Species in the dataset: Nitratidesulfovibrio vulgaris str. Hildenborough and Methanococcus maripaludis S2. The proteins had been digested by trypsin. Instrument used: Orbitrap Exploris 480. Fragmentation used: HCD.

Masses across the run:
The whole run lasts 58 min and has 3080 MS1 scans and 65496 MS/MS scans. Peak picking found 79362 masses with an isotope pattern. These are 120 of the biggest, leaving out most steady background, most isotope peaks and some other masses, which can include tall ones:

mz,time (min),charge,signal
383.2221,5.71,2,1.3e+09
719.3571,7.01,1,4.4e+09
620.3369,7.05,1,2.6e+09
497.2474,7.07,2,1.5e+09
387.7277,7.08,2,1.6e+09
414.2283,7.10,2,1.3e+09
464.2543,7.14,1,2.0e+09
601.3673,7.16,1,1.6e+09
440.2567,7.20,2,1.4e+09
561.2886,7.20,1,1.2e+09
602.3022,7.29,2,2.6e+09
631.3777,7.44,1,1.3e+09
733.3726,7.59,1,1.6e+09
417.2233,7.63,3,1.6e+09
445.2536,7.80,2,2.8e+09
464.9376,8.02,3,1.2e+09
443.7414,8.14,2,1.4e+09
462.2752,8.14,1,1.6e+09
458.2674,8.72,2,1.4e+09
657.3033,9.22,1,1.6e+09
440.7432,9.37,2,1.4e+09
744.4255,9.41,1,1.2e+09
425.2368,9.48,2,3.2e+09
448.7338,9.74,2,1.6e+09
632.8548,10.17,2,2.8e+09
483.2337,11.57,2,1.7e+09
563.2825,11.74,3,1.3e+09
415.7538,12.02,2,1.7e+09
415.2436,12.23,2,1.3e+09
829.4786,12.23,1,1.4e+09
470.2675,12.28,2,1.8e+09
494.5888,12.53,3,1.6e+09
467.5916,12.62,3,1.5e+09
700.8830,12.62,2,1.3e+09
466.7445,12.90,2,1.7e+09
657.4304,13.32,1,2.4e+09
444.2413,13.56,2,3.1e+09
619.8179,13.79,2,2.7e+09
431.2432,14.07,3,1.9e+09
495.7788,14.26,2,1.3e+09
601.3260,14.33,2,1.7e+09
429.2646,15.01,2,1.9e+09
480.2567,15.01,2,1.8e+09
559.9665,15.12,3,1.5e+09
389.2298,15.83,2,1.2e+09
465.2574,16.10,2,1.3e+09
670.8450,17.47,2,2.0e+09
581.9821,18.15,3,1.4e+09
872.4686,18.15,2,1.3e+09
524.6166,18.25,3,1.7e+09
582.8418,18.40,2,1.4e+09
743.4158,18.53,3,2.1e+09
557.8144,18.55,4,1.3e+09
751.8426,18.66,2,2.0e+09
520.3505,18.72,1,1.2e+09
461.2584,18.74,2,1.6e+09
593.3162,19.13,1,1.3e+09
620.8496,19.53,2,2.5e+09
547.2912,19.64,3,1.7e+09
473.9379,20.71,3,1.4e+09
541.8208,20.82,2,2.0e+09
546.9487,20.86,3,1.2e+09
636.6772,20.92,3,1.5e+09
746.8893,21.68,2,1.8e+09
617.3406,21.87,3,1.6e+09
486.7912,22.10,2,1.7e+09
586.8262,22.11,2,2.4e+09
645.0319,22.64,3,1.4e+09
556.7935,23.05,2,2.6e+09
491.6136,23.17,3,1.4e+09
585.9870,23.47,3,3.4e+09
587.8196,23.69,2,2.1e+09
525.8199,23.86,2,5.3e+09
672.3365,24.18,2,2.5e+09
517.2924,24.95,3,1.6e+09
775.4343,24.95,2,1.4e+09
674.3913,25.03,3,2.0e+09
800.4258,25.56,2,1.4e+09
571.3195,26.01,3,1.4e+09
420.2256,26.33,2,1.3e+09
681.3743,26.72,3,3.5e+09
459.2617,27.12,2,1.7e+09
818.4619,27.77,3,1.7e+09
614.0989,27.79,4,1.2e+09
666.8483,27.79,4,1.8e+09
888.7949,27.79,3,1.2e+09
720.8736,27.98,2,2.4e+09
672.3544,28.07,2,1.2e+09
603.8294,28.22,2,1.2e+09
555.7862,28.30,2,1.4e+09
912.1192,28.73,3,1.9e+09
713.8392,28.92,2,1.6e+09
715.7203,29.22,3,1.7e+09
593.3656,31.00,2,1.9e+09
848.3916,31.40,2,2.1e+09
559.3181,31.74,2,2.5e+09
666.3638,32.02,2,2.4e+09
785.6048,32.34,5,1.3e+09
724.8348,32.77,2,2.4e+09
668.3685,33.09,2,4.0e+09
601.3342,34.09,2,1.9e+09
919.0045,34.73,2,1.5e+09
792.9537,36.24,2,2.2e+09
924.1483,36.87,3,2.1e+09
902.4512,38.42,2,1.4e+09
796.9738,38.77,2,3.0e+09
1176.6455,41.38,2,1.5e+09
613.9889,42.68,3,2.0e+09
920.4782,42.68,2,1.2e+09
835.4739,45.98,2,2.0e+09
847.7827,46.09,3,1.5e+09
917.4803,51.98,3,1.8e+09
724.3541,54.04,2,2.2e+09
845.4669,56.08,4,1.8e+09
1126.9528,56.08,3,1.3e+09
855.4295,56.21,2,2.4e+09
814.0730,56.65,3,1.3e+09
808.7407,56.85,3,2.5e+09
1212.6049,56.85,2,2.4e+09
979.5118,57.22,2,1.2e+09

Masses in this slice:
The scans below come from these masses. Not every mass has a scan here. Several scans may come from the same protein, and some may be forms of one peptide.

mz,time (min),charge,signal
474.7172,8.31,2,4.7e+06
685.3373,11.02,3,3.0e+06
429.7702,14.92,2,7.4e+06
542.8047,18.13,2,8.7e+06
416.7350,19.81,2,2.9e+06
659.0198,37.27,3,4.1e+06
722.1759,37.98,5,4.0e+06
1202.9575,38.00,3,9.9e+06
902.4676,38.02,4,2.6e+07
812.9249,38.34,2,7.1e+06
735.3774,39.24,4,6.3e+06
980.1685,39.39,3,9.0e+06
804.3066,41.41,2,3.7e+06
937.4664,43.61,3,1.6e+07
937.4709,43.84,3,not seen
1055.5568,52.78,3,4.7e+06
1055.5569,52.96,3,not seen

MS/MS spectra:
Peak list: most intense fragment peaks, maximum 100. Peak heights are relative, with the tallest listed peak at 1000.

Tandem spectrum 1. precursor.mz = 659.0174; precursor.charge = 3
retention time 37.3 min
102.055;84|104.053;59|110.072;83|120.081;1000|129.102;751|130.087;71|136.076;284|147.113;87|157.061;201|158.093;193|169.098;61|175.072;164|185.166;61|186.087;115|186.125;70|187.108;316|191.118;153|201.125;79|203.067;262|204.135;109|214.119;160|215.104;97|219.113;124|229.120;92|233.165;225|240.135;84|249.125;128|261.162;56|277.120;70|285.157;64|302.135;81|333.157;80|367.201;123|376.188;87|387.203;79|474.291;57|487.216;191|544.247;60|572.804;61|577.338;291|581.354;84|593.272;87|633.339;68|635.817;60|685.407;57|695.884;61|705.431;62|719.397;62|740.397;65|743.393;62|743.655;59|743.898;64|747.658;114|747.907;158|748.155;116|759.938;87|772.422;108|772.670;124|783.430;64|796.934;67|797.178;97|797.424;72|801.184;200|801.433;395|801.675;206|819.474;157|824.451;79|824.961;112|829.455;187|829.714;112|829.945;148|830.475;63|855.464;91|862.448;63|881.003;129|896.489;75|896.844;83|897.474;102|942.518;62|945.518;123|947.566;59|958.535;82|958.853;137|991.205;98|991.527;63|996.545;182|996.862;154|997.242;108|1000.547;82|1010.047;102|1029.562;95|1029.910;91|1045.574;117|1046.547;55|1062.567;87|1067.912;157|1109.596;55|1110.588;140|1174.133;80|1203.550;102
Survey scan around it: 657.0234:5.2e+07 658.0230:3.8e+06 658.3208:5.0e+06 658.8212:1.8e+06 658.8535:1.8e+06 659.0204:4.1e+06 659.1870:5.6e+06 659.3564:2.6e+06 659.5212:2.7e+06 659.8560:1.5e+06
Ion assignments: -
Peptide candidates: no reliable match

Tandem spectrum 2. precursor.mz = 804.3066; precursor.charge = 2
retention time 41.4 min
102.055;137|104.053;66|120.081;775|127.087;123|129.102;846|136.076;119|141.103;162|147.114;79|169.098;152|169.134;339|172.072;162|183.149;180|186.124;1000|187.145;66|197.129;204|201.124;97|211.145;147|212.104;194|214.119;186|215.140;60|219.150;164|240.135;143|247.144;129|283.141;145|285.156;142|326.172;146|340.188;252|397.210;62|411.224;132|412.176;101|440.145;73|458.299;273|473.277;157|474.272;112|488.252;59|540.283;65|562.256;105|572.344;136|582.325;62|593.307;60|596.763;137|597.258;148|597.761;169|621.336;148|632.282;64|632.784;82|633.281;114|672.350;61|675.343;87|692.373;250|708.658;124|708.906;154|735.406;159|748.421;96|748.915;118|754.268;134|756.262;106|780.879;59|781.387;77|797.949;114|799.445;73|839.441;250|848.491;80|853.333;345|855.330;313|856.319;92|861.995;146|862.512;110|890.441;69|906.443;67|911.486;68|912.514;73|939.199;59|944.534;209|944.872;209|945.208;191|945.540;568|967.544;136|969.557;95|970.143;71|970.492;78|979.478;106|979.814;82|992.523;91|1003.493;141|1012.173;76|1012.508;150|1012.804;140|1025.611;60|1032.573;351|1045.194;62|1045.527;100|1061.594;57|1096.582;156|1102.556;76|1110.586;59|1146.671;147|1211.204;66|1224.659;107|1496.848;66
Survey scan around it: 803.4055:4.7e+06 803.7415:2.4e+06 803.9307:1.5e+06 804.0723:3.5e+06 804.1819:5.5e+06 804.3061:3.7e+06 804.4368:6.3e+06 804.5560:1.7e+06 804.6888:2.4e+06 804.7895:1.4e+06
Ion assignments: -
Peptide candidates: unassigned

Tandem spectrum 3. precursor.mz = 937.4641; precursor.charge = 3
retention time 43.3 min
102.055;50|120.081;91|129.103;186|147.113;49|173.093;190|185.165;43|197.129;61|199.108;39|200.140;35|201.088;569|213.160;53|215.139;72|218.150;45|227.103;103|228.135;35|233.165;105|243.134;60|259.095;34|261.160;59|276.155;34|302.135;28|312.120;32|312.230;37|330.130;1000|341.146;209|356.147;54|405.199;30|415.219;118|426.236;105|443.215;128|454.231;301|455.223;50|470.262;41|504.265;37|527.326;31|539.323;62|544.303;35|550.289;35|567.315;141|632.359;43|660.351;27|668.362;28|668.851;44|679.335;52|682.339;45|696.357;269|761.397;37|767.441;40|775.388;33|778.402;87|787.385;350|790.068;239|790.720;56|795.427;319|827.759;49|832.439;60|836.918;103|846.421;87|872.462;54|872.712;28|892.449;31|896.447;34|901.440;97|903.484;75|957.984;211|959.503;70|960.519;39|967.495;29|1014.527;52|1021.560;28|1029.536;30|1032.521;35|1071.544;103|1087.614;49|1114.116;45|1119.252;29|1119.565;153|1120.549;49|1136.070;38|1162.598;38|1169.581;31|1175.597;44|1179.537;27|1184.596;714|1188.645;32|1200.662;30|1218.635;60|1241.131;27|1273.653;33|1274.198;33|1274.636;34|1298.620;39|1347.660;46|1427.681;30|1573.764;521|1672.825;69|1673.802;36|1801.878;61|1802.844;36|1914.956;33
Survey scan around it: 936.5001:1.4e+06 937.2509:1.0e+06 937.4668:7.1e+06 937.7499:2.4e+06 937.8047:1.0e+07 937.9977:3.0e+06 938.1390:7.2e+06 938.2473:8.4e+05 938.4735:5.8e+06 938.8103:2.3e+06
Ion assignments: 102.055 = immonium E | 129.103 = y1-H2O | 147.113 = y1 | 173.093 = a2 | 197.129 = VP internal | 199.108 = PE-CO internal | 200.140 = NI-CO internal | 201.088 = b2 | 215.139 = EI-CO internal | 227.103 = PE internal | 228.135 = NI internal | 243.134 = EI internal | 259.095 = EE internal | 276.155 = y2 | 302.135 = a3 | 312.120 = b3-H2O | 330.130 = b3 | 341.146 = PEN internal | 356.147 = PEE internal | 405.199 = y3 | 415.219 = a4 | 443.215 = b4 | 454.231 = IPEN internal | 470.262 = ENII internal | 504.265 = y4 | 567.315 = PENII internal | 632.359 = y5 | 696.357 = PENIIE internal | 761.397 = y6 | 787.385 = y14++ | 827.759 = y22+++ | 832.439 = y7 | 836.918 = y15++ | 896.447 = b8 | 901.440 = y16++ | 903.484 = y8 | 957.984 = y17++ | 1014.527 = y18++ | 1032.521 = y9 | 1071.544 = y19++ | 1119.565 = y10 | 1120.549 = b10-H2O | 1136.070 = y20++ | 1175.597 = y21-H2O++ | 1184.596 = y21++ | 1218.635 = y11 | 1241.131 = y22++ | 1347.660 = y12 | 1573.764 = y14 | 1672.825 = y15 | 1801.878 = y16 | 1914.956 = y17
Peptide candidates:
* AEEIPENIIEVPEEVSEAAEKVEEK 90%
Protein: Uncharacterized protein (MMP0373, Q6M098)
Looks chimeric with: FLMDESKDVNINIGEKVSVLNAEIKLADIEAEAK/4 at m/z 937.24, with 218.150 = y2 | 261.160 = b2 | 775.388 = y7 | 846.421 = y8 | 959.503 = y9 | 1179.537 = b10

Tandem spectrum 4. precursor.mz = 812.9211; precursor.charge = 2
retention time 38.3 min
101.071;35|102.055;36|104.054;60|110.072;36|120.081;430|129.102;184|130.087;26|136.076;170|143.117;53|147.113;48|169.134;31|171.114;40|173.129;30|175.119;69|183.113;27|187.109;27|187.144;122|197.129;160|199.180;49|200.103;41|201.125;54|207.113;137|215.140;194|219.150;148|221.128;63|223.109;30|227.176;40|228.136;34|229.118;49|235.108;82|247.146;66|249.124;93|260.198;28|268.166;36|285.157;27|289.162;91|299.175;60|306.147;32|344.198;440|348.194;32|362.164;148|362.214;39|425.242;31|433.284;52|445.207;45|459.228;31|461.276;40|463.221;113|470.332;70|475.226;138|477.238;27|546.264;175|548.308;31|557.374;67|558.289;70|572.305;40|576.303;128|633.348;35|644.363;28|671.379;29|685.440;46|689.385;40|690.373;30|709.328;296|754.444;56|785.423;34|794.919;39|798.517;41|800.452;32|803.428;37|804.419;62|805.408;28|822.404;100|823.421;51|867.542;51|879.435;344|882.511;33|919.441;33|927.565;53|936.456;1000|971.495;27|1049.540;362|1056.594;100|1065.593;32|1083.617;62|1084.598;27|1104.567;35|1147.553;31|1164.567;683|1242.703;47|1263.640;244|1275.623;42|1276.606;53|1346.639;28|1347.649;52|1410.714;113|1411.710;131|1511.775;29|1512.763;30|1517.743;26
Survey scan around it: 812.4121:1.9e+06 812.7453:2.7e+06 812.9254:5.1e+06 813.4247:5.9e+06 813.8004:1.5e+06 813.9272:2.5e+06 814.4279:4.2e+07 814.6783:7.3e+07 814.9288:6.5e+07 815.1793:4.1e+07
Ion assignments: 102.055 = immonium E | 120.081 = immonium F | 136.076 = immonium Y | 143.117 = LG-CO internal | 171.114 = LG internal | 175.119 = y1 | 187.144 = a2 | 197.129 = b2-H2O | 201.125 = DL-CO internal | 207.113 = YA-CO internal | 215.140 = b2 | 219.150 = FV-CO internal | 221.128 = TF-CO internal | 228.136 = LGG internal | 229.118 = DL internal | 235.108 = YA internal | 247.146 = FV internal | 249.124 = TF internal | 289.162 = y2 | 344.198 = b3-H2O | 348.194 = TFV internal | 433.284 = a4 | 461.276 = b4 | 463.221 = TFVD internal | 475.226 = y4 | 546.264 = y5 | 548.308 = a5 | 558.289 = b5-H2O | 576.303 = b5 | 671.379 = b6-H2O | 689.385 = b6 | 709.328 = y6 | 785.423 = b8-H2O | 803.428 = b8 | 804.419 = p-NH3++ | 822.404 = y7 | 879.435 = y8 | 919.441 = y9-NH3 | 936.456 = y9 | 1049.540 = y10 | 1147.553 = y11-NH3 | 1164.567 = y11 | 1263.640 = y12 | 1410.714 = y13 | 1411.710 = y13 isotope
Peptide candidates:
* ITFVDLGGLYAGENR 50%
* LTFVDLGGLYAGENR 50%
Protein: ATP/GTP-binding site motif A (P-loop):Small GTP-binding protein domain (MMP1642, Q6LWR5)

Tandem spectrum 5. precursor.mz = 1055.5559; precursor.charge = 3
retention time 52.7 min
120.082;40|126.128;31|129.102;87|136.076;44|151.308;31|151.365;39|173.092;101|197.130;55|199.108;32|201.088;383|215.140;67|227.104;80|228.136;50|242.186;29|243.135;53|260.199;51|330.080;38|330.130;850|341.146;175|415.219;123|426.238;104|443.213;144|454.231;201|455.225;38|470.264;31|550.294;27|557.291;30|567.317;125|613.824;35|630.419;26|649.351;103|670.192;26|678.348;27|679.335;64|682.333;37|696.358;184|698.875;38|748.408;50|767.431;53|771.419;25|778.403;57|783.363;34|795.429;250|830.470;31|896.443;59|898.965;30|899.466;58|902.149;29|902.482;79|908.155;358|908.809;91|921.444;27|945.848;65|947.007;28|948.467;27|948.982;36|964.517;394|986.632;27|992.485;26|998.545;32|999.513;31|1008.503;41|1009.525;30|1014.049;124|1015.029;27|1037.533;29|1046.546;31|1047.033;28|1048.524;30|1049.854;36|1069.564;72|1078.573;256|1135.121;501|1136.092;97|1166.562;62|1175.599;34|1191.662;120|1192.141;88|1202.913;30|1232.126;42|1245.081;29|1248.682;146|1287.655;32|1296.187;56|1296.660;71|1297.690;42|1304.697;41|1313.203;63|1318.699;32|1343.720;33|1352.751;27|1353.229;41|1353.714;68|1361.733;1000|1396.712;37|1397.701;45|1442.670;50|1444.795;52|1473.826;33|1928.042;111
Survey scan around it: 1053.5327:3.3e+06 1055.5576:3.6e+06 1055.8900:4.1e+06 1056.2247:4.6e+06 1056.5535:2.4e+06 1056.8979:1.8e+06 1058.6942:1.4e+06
Against scan 3, the neutral mass is about 354.28 Da heavier. Shared peaks include scan 3's b2, b3, b4 and b8. Shifted by that mass, divided by the ion's charge: that scan's y2 to 630.419 (y5 here), y5 to 986.632 (y8 here), y10 to 1473.826 (y13 here), y14 to 1928.042 (y17 here), y14++ to 964.517 (y17++ here).
Ion assignments: 173.092 = a2 | 197.130 = VP internal | 199.108 = PE-CO internal | 201.088 = b2 | 215.140 = EI-CO internal | 227.104 = PE internal | 228.136 = NI internal | 242.186 = y2-H2O | 243.135 = EI internal | 260.199 = y2 | 330.130 = b3 | 341.146 = PEN internal | 415.219 = a4 | 443.213 = b4 | 454.231 = IPEN internal | 470.264 = ENII internal | 567.317 = PENII internal | 630.419 = y5 | 696.358 = PENIIE internal | 783.363 = b7 | 896.443 = b8 | 945.848 = y25+++ | 964.517 = y17++ | 986.632 = y8 | 992.485 = b9-NH3 | 1009.525 = b9 | 1014.049 = y18++ | 1069.564 = y19-H2O++ | 1078.573 = y19++ | 1135.121 = y20++ | 1191.662 = y21++ | 1248.682 = y22++ | 1304.697 = y23-NH3++ | 1313.203 = y23++ | 1353.229 = y24-NH3++ | 1361.733 = y24++ | 1396.712 = b25++ | 1473.826 = y13 | 1928.042 = y17
Peptide candidates:
* AEEIPENIIEVPEEVSEAAEKVEEKLKI 99%
Protein: Uncharacterized protein (MMP0373, Q6M098)

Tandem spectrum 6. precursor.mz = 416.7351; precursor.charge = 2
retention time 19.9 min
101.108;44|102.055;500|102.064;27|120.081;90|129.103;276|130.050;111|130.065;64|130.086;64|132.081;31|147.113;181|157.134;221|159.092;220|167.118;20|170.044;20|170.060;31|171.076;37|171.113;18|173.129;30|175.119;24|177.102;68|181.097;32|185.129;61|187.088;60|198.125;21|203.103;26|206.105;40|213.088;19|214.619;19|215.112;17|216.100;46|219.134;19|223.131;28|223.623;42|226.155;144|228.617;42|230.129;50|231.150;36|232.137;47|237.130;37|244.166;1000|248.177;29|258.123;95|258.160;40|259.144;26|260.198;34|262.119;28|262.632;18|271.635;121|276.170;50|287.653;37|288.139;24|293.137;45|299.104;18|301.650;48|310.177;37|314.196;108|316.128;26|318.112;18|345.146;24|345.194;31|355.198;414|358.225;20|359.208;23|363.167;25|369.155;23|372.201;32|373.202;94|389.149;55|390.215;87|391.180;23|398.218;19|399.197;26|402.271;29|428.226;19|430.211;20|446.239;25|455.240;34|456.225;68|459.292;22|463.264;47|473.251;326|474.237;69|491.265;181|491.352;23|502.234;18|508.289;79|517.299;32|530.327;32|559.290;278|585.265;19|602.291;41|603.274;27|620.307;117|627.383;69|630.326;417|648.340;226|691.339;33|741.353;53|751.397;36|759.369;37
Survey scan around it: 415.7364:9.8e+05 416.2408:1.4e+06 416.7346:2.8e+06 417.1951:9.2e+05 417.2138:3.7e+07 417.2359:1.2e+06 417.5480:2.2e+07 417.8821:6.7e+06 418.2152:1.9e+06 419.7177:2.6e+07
Ion assignments: -
Peptide candidates: unassigned
Seems to contain ions of: KFNTEAWEPK/3 at m/z 417.21, with 147.113 = y1 | 244.166 = y2 | 276.170 = b2 | 390.215 = b3 | 491.265 = b4 | 559.290 = y4 | 620.307 = b5 | 630.326 = y5 | 691.339 = b6 | 759.369 = y6

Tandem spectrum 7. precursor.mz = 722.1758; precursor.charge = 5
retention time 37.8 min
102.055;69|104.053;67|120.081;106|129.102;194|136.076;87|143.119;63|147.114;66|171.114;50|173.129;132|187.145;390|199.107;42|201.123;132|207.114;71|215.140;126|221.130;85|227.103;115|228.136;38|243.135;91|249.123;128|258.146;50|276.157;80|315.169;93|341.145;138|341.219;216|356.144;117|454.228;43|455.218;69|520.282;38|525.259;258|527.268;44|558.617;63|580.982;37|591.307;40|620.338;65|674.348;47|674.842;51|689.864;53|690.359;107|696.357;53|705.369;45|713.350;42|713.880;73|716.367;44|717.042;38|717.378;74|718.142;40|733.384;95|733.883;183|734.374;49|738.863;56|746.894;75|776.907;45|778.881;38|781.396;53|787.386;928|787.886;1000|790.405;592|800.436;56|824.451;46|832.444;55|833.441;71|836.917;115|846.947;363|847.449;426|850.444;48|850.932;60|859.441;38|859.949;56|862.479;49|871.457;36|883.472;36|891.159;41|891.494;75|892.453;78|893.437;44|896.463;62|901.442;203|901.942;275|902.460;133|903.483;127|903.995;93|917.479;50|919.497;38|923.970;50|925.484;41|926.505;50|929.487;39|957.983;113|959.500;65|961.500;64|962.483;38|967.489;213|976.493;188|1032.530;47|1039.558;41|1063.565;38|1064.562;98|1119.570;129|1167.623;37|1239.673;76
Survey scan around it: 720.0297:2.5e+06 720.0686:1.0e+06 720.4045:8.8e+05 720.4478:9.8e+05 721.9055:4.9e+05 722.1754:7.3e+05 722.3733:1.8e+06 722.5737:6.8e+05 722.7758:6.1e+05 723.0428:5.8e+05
Against scan 3, this peptide measures about 796.47 Da heavier. Shared peaks include scan 3's y7, y8, y9, y10, y14++, y15++, y16++ and y17++. Moved by the same mass: scan 3's b4 to 1239.673 (b11 here).
Ion assignments: 102.055 = immonium E | 129.102 = y1-H2O | 147.114 = y1 | 173.129 = a2 | 201.123 = b2 | 258.146 = y2-H2O | 276.157 = y2 | 315.169 = b3 | 341.145 = NPE internal | 341.219 = NII internal | 455.218 = EVPE internal | 525.259 = y14+++ | 527.268 = b14+++ | 620.338 = b11++ | 674.348 = y12++ | 696.357 = PENIIE internal | 733.384 = b13++ | 738.863 = y13++ | 778.881 = y14-NH3++ | 781.396 = b14-H2O++ | 787.386 = y14++ | 787.886 = y14++ isotope | 790.405 = b14++ | 832.444 = y7 | 836.917 = y15++ | 846.947 = b15++ | 847.449 = b15++ isotope | 892.453 = y16-H2O++ | 901.442 = y16++ | 901.942 = y16++ isotope | 903.483 = y8 | 957.983 = y17++ | 959.500 = b17-NH3++ | 1032.530 = y9 | 1119.570 = y10 | 1239.673 = b11
Peptide candidates:
* SINPEKKAEEIPENIIEVPEEVSEAAEKVEEK 99%
Protein: Uncharacterized protein (MMP0373, Q6M098)

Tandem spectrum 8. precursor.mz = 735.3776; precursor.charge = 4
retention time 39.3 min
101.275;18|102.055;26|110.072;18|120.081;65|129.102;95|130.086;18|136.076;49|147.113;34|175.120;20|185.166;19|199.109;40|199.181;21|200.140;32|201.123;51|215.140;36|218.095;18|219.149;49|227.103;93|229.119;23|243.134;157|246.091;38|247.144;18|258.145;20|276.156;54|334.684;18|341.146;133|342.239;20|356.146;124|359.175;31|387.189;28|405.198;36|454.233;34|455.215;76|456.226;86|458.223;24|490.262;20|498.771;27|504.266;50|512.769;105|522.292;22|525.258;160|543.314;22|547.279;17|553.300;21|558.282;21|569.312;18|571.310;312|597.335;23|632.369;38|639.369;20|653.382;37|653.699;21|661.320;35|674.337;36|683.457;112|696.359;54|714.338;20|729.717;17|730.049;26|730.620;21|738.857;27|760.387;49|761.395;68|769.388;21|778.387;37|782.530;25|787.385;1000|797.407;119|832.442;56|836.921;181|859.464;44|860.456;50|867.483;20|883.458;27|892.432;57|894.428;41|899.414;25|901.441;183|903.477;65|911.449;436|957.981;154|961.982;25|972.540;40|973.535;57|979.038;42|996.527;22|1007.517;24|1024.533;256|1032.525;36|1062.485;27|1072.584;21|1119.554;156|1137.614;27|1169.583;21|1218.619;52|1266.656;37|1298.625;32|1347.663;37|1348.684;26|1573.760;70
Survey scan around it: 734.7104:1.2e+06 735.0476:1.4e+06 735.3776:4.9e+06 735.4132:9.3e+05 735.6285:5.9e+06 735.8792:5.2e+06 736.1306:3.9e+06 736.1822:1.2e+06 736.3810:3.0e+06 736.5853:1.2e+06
Compared with scan 3, this peptide measures about 128.11 Da heavier. Recurring here: scan 3's y10, y11, y12, y14, y14++, y15++, y16++ and y17++.
Ion assignments: 102.055 = immonium E | 129.102 = y1-H2O | 130.086 = y1-NH3 | 147.113 = y1 | 199.109 = PE-CO internal | 200.140 = b2 | 201.123 = EV-CO internal | 215.140 = EI-CO internal | 227.103 = PE internal | 229.119 = EV internal | 243.134 = EI internal | 258.145 = y2-H2O | 276.156 = y2 | 334.684 = b6++ | 341.146 = PEN internal | 356.146 = PEE internal | 387.189 = y3-H2O | 405.198 = y3 | 454.233 = IPEN internal | 455.215 = EVPE internal | 456.226 = b8++ | 458.223 = b4 | 504.266 = y4 | 512.769 = b9++ | 525.258 = y14+++ | 543.314 = a5 | 553.300 = b5-H2O | 558.282 = y15+++ | 569.312 = b10++ | 571.310 = b5 | 632.369 = y5 | 674.337 = y12++ | 696.359 = PENIIE internal | 738.857 = y13++ | 778.387 = y14-H2O++ | 787.385 = y14++ | 797.407 = b7 | 832.442 = y7 | 836.921 = y15++ | 883.458 = a8 | 892.432 = y16-H2O++ | 894.428 = b8-NH3 | 901.441 = y16++ | 903.477 = y8 | 911.449 = b8 | 957.981 = y17++ | 1007.517 = b9-NH3 | 1024.533 = b9 | 1032.525 = y9 | 1119.554 = y10 | 1137.614 = b10 | 1218.619 = y11 | 1266.656 = b11 | 1347.663 = y12 | 1573.760 = y14
Peptide candidates:
* KAEEIPENIIEVPEEVSEAAEKVEEK 99%
Protein: Uncharacterized protein (MMP0373, Q6M098)
Looks chimeric with: NMITGASQADAAVLVVNVDDAK/3 at m/z 734.71, with 246.091 = b2 | 359.175 = b3 | 661.320 = y6 | 760.387 = y7 | 972.540 = y9

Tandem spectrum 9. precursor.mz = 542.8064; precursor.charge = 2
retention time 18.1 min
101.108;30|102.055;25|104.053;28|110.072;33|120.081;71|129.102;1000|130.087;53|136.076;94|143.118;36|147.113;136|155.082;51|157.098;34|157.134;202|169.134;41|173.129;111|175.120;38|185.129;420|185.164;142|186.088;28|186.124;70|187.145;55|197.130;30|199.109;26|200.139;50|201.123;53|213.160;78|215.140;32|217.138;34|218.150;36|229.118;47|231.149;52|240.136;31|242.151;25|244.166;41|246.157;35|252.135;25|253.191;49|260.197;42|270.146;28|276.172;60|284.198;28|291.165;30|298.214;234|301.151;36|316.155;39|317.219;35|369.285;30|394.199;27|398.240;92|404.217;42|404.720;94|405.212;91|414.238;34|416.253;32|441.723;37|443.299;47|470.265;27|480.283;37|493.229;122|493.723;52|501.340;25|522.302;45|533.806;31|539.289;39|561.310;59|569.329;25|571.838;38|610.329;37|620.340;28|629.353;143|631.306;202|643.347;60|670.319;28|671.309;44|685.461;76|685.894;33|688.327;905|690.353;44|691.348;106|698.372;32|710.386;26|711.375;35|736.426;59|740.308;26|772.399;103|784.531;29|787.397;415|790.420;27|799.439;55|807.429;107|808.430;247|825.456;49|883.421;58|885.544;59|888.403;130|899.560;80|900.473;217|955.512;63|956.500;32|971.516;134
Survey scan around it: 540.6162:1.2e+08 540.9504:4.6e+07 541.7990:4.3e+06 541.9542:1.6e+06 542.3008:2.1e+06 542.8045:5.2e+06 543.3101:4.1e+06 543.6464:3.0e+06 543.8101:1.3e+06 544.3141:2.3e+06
Ion assignments: 101.108 = immonium K | 102.055 = immonium E | 129.102 = y1-H2O | 130.087 = y1-NH3 | 147.113 = y1 | 157.134 = a2 | 185.129 = b2 | 186.124 = y2-H2O | 284.198 = ALV internal | 291.165 = y3 | 298.214 = b3 | 316.155 = y6++ | 394.199 = y8++ | 405.212 = y4 | 631.306 = y6 | 670.319 = y7-H2O | 688.327 = y7 | 787.397 = y8 | 900.473 = y9 | 971.516 = y10
Peptide candidates:
* IALVGPENSGK 99%
Protein: ATP/GTP-binding site motif A (P-loop):Small GTP-binding protein domain (MMP1642, Q6LWR5)
Looks chimeric with: GGAQEYYGIK/2 at m/z 543.27, with 186.088 = b3 | 260.197 = y2 | 317.219 = y3 | 480.283 = y4 | 643.347 = y5

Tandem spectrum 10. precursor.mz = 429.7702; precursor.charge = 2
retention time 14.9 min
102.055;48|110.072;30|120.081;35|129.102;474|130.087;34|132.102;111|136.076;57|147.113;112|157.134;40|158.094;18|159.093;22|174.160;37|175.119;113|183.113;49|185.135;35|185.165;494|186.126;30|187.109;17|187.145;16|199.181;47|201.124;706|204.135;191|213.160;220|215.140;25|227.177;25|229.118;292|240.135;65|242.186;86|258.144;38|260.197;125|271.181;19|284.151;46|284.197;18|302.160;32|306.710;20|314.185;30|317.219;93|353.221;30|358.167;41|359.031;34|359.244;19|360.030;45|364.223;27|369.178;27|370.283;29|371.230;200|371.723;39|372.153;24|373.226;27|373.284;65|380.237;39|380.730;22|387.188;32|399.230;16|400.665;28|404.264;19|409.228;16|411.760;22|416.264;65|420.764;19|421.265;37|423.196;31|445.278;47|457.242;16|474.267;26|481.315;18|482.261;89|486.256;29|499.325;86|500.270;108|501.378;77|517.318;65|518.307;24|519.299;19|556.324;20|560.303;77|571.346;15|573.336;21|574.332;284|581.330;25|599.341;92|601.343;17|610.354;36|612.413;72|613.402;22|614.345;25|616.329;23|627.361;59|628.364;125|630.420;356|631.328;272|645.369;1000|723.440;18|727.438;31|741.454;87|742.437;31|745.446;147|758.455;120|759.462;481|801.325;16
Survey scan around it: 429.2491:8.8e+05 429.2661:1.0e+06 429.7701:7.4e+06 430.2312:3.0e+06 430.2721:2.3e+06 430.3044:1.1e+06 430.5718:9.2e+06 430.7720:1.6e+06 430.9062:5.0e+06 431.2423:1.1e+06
Ion assignments: 102.055 = immonium E | 132.102 = y1 | 201.124 = a2 | 229.118 = b2 | 242.186 = y2-H2O | 260.197 = y2 | 306.710 = y5-H2O++ | 358.167 = b3 | 364.223 = b6++ | 369.178 = EEK-H2O internal | 370.283 = KLK internal | 371.230 = y6-H2O++ | 371.723 = y6-NH3++ | 373.284 = y3 | 380.237 = y6++ | 387.188 = EEK internal | 420.764 = p-H2O++ | 486.256 = b4 | 499.325 = EKLK internal | 500.270 = EEKL internal | 501.378 = y4 | 571.346 = a5 | 581.330 = b5-H2O | 599.341 = b5 | 612.413 = y5-H2O | 613.402 = y5-NH3 | 630.420 = y5 | 727.438 = b6 | 741.454 = y6-H2O | 742.437 = y6-NH3 | 759.462 = y6
Peptide candidates:
* VEEKLKI 95%
Protein: Uncharacterized protein (MMP0373, Q6M098)
Looks chimeric with: VLAGTGALR/2 at m/z 429.27, with 175.119 = y1 | 213.160 = b2 | 284.197 = b3 | 359.244 = y3 | 416.264 = y4 | 574.332 = y6 | 645.369 = y7 | 758.455 = y8

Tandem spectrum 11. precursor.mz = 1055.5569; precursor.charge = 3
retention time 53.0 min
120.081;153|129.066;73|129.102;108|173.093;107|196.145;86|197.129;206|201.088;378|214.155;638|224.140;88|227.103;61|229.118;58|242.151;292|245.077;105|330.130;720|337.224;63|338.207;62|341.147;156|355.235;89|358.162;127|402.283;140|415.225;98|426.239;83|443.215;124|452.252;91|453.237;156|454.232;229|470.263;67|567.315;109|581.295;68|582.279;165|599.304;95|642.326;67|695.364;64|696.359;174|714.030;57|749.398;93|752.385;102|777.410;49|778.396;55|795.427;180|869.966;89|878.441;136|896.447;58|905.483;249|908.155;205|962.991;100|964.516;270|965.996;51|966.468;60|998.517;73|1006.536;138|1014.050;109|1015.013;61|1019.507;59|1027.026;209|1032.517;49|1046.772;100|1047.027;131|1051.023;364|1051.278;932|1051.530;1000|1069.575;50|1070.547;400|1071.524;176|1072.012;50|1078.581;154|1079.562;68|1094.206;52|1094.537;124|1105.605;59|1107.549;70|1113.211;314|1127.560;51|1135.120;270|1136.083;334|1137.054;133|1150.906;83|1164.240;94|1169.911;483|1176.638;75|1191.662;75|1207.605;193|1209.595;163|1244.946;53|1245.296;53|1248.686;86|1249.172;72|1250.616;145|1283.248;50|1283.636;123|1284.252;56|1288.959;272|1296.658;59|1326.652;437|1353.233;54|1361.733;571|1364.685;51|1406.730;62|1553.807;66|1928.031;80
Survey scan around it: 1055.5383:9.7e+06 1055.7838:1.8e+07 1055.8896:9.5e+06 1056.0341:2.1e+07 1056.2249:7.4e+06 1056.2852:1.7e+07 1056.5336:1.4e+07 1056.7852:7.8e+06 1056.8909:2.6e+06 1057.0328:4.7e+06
The same precursor as scan 5 and at about the same time. Shared peaks include scan 5's y17, y17++, y18++, y19++, y20++, y21++, y22++ and y24++.
Ion assignments: 173.093 = a2 | 201.088 = b2 | 330.130 = b3 | 341.147 = PEN internal | 358.162 = EEV internal | 443.215 = b4 | 454.232 = IPEN internal | 470.263 = ENII internal | 567.315 = PENII internal | 696.359 = PENIIE internal | 878.441 = b8-H2O | 896.447 = b8 | 964.516 = y17++ | 1014.050 = y18++ | 1069.575 = y19-H2O++ | 1078.581 = y19++ | 1135.120 = y20++ | 1191.662 = y21++ | 1248.686 = y22++ | 1353.233 = y24-NH3++ | 1361.733 = y24++ | 1928.031 = y17
Peptide candidates:
* AEEIPENIIEVPEEVSEAAEKVEEKLKI 90%
Protein: Uncharacterized protein (MMP0373, Q6M098)

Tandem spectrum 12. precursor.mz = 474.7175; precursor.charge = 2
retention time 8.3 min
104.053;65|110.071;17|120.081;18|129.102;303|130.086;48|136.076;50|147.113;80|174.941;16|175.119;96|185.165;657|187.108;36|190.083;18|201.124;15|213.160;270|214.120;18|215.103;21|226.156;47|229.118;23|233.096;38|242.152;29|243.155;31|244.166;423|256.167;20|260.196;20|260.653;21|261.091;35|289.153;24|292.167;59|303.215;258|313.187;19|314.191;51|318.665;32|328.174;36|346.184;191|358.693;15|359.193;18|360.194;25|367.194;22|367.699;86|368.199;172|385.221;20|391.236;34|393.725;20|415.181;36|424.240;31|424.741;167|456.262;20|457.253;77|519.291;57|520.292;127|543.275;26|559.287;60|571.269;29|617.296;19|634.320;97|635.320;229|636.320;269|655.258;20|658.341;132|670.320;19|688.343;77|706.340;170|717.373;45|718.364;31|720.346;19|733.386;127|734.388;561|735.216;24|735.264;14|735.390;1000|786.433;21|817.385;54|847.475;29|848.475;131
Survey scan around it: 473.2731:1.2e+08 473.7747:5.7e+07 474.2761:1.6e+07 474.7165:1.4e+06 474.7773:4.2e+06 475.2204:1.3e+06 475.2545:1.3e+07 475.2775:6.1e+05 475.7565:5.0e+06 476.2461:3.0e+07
Ion assignments: 104.053 = immonium M | 110.071 = immonium H | 120.081 = immonium F | 129.102 = y1-H2O | 130.086 = y1-NH3 | 147.113 = y1 | 233.096 = a2 | 261.091 = b2 | 655.258 = b5 | 688.343 = y5 | 817.385 = y6
Peptide candidates:
* MEEHQFK 50%
Protein: ATP/GTP-binding site motif A (P-loop):Small GTP-binding protein domain (MMP1642, Q6LWR5), if the peptide is right
Looks chimeric with: YKVEADPK/2 at m/z 475.25, with 244.166 = y2 | 292.167 = b2 | 359.193 = y3 | 391.236 = b3 | 658.341 = y6 | 706.340 = b6 | 786.433 = y7

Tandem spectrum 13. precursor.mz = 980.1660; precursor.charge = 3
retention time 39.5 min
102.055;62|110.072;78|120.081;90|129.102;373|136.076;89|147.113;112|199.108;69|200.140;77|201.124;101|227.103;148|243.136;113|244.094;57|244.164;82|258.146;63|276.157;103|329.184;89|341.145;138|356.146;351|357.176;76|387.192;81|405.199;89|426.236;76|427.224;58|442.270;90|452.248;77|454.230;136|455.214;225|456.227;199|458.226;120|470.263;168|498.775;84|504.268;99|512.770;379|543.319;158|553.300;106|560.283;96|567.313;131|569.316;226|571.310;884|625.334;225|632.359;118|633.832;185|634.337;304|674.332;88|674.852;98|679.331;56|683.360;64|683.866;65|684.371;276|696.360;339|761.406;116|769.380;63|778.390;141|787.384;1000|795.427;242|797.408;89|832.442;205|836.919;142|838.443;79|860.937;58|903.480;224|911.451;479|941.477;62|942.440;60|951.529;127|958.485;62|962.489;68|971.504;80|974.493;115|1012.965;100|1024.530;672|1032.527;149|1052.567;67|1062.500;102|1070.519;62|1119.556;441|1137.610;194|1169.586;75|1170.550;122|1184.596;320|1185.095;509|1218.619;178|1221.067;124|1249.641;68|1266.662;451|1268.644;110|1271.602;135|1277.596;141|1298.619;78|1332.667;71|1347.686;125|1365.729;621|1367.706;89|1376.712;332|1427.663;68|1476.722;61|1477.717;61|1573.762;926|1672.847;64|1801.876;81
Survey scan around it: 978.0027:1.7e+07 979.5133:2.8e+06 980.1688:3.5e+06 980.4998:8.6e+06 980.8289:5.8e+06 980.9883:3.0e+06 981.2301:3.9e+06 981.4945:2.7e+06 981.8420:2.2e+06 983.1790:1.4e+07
Same neutral mass as scan 8, in a different charge state and at about the same time. Shared peaks include scan 8's y8, y9, y10, y11, y12++, y14, y14++ and y15++.
Ion assignments: 102.055 = immonium E | 129.102 = y1-H2O | 147.113 = y1 | 199.108 = PE-CO internal | 200.140 = b2 | 227.103 = PE internal | 243.136 = EI internal | 244.094 = EN internal | 258.146 = y2-H2O | 276.157 = y2 | 329.184 = b3 | 341.145 = PEN internal | 356.146 = PEE internal | 357.176 = ENI internal | 387.192 = y3-H2O | 405.199 = y3 | 452.248 = y8++ | 454.230 = IPEN internal | 455.214 = EVPE internal | 456.227 = b8++ | 458.226 = b4 | 470.263 = ENII internal | 504.268 = y4 | 512.770 = b9++ | 543.319 = a5 | 553.300 = b5-H2O | 560.283 = y10++ | 567.313 = PENII internal | 569.316 = b10++ | 571.310 = b5 | 632.359 = y5 | 633.832 = b11++ | 674.332 = y12++ | 674.852 = b12-NH3++ | 683.360 = b12++ | 683.866 = b12++ isotope | 696.360 = PENIIE internal | 761.406 = y6 | 778.390 = y14-H2O++ | 787.384 = y14++ | 797.408 = b7 | 832.442 = y7 | 836.919 = y15++ | 860.937 = b15++ | 903.480 = y8 | 911.451 = b8 | 974.493 = p-NH3+++ | 1024.530 = b9 | 1032.527 = y9 | 1119.556 = y10 | 1137.610 = b10 | 1184.596 = y21++ | 1185.095 = y21++ isotope | 1218.619 = y11 | 1249.641 = b11-NH3 | 1266.662 = b11 | 1365.729 = b12 | 1476.722 = y13 | 1477.717 = y13 isotope | 1573.762 = y14 | 1672.847 = y15 | 1801.876 = y16
Peptide candidates:
* KAEEIPENIIEVPEEVSEAAEKVEEK 99%
Protein: Uncharacterized protein (MMP0373, Q6M098)

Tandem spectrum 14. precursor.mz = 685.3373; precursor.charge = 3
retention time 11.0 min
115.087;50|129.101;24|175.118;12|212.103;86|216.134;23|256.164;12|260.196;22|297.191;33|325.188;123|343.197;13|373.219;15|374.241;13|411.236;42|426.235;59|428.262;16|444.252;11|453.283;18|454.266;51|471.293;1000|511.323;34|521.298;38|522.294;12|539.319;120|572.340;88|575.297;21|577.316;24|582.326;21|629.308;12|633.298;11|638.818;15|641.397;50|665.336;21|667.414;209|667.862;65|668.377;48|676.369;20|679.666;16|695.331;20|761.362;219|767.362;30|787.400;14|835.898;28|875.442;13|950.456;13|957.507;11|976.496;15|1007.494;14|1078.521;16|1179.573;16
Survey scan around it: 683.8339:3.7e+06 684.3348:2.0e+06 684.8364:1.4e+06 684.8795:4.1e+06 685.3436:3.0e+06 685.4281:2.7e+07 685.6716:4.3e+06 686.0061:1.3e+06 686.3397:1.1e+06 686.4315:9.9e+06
Ion assignments: -
Peptide candidates: no confident match

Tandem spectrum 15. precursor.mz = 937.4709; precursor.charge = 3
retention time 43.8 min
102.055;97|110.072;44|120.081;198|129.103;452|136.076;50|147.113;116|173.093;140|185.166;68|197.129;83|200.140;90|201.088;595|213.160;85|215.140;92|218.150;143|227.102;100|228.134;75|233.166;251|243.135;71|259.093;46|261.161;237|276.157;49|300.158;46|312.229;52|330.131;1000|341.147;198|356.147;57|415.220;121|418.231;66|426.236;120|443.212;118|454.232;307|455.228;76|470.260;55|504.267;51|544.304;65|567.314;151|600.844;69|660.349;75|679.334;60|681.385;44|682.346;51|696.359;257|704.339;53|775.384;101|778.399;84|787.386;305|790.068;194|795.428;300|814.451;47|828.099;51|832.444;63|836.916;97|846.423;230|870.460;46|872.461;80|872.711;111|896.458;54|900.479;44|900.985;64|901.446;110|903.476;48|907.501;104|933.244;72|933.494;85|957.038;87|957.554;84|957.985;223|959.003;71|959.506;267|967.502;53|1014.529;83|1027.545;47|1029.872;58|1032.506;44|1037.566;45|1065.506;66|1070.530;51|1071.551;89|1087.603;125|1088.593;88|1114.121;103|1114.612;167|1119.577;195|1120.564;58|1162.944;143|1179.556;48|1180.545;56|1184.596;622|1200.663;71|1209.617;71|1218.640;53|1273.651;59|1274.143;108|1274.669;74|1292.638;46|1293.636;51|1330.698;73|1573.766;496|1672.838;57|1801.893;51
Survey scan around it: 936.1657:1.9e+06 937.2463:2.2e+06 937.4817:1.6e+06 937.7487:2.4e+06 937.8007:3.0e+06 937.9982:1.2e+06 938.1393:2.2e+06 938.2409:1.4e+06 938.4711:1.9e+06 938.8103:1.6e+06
The same precursor as scan 3. Recurring here: that scan's y15, y15++, y16, y16++, y17++, y18++, y19++ and y21++.
Ion assignments: 102.055 = immonium E | 129.103 = y1-H2O | 147.113 = y1 | 173.093 = a2 | 201.088 = b2 | 276.157 = y2 | 330.131 = b3 | 341.147 = PEN internal | 356.147 = PEE internal | 415.220 = a4 | 443.212 = b4 | 454.232 = IPEN internal | 470.260 = ENII internal | 504.267 = y4 | 567.314 = PENII internal | 696.359 = PENIIE internal | 787.386 = y14++ | 832.444 = y7 | 836.916 = y15++ | 901.446 = y16++ | 903.476 = y8 | 957.985 = y17++ | 1014.529 = y18++ | 1071.551 = y19++ | 1120.564 = b10-H2O | 1184.596 = y21++ | 1218.640 = y11 | 1573.766 = y14 | 1672.838 = y15 | 1801.893 = y16
Peptide candidates:
* AEEIPENIIEVPEEVSEAAEKVEEK 99%
Protein: Uncharacterized protein (MMP0373, Q6M098)
Looks chimeric with: FLMDESKDVNINIGEKVSVLNAEIKLADIEAEAK/4 at m/z 937.25, with 218.150 = y2 | 261.161 = b2 | 418.231 = y4 | 775.384 = y7 | 846.423 = y8 | 959.506 = y9 | 1087.603 = y10

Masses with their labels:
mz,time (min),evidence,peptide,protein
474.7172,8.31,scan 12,MEEHQFK (only a guess),"ATP/GTP-binding site motif A (P-loop):Small GTP-binding protein domain (Q6LWR5), if the peptide is right"
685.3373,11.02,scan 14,unassigned,-
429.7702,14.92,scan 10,VEEKLKI,Uncharacterized protein (Q6M098)
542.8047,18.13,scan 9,IALVGPENSGK,ATP/GTP-binding site motif A (P-loop):Small GTP-binding protein domain (Q6LWR5)
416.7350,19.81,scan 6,unassigned,-
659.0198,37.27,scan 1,unassigned,-
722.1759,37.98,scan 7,SINPEKKAEEIPENIIEVPEEVSEAAEKVEEK,Uncharacterized protein (Q6M098)
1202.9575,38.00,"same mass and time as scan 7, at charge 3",SINPEKKAEEIPENIIEVPEEVSEAAEKVEEK,Uncharacterized protein (Q6M098)
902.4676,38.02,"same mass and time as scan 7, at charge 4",SINPEKKAEEIPENIIEVPEEVSEAAEKVEEK,Uncharacterized protein (Q6M098)
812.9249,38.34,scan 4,ITFVDLGGLYAGENR (I or L uncertain),ATP/GTP-binding site motif A (P-loop):Small GTP-binding protein domain (Q6LWR5)
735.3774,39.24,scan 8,KAEEIPENIIEVPEEVSEAAEKVEEK,Uncharacterized protein (Q6M098)
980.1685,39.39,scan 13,KAEEIPENIIEVPEEVSEAAEKVEEK,Uncharacterized protein (Q6M098)
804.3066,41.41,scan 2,unassigned,-
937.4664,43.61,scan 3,AEEIPENIIEVPEEVSEAAEKVEEK,Uncharacterized protein (Q6M098)
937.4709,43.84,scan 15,AEEIPENIIEVPEEVSEAAEKVEEK,Uncharacterized protein (Q6M098)
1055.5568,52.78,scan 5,AEEIPENIIEVPEEVSEAAEKVEEKLKI,Uncharacterized protein (Q6M098)
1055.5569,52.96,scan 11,AEEIPENIIEVPEEVSEAAEKVEEKLKI,Uncharacterized protein (Q6M098)

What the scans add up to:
- Scans 3, 5, 7, 8, 10, 11, 13 and 15: 5 peptides of Uncharacterized protein (MMP0373, Q6M098). These scans cover residues 48-82 of its 82 residues.
- Scans 4 and 9: 2 peptides of ATP/GTP-binding site motif A (P-loop):Small GTP-binding protein domain (MMP1642, Q6LWR5). These scans cover residues 8-18 and 65-79 of its 184 residues. Scan 12 may belong here too.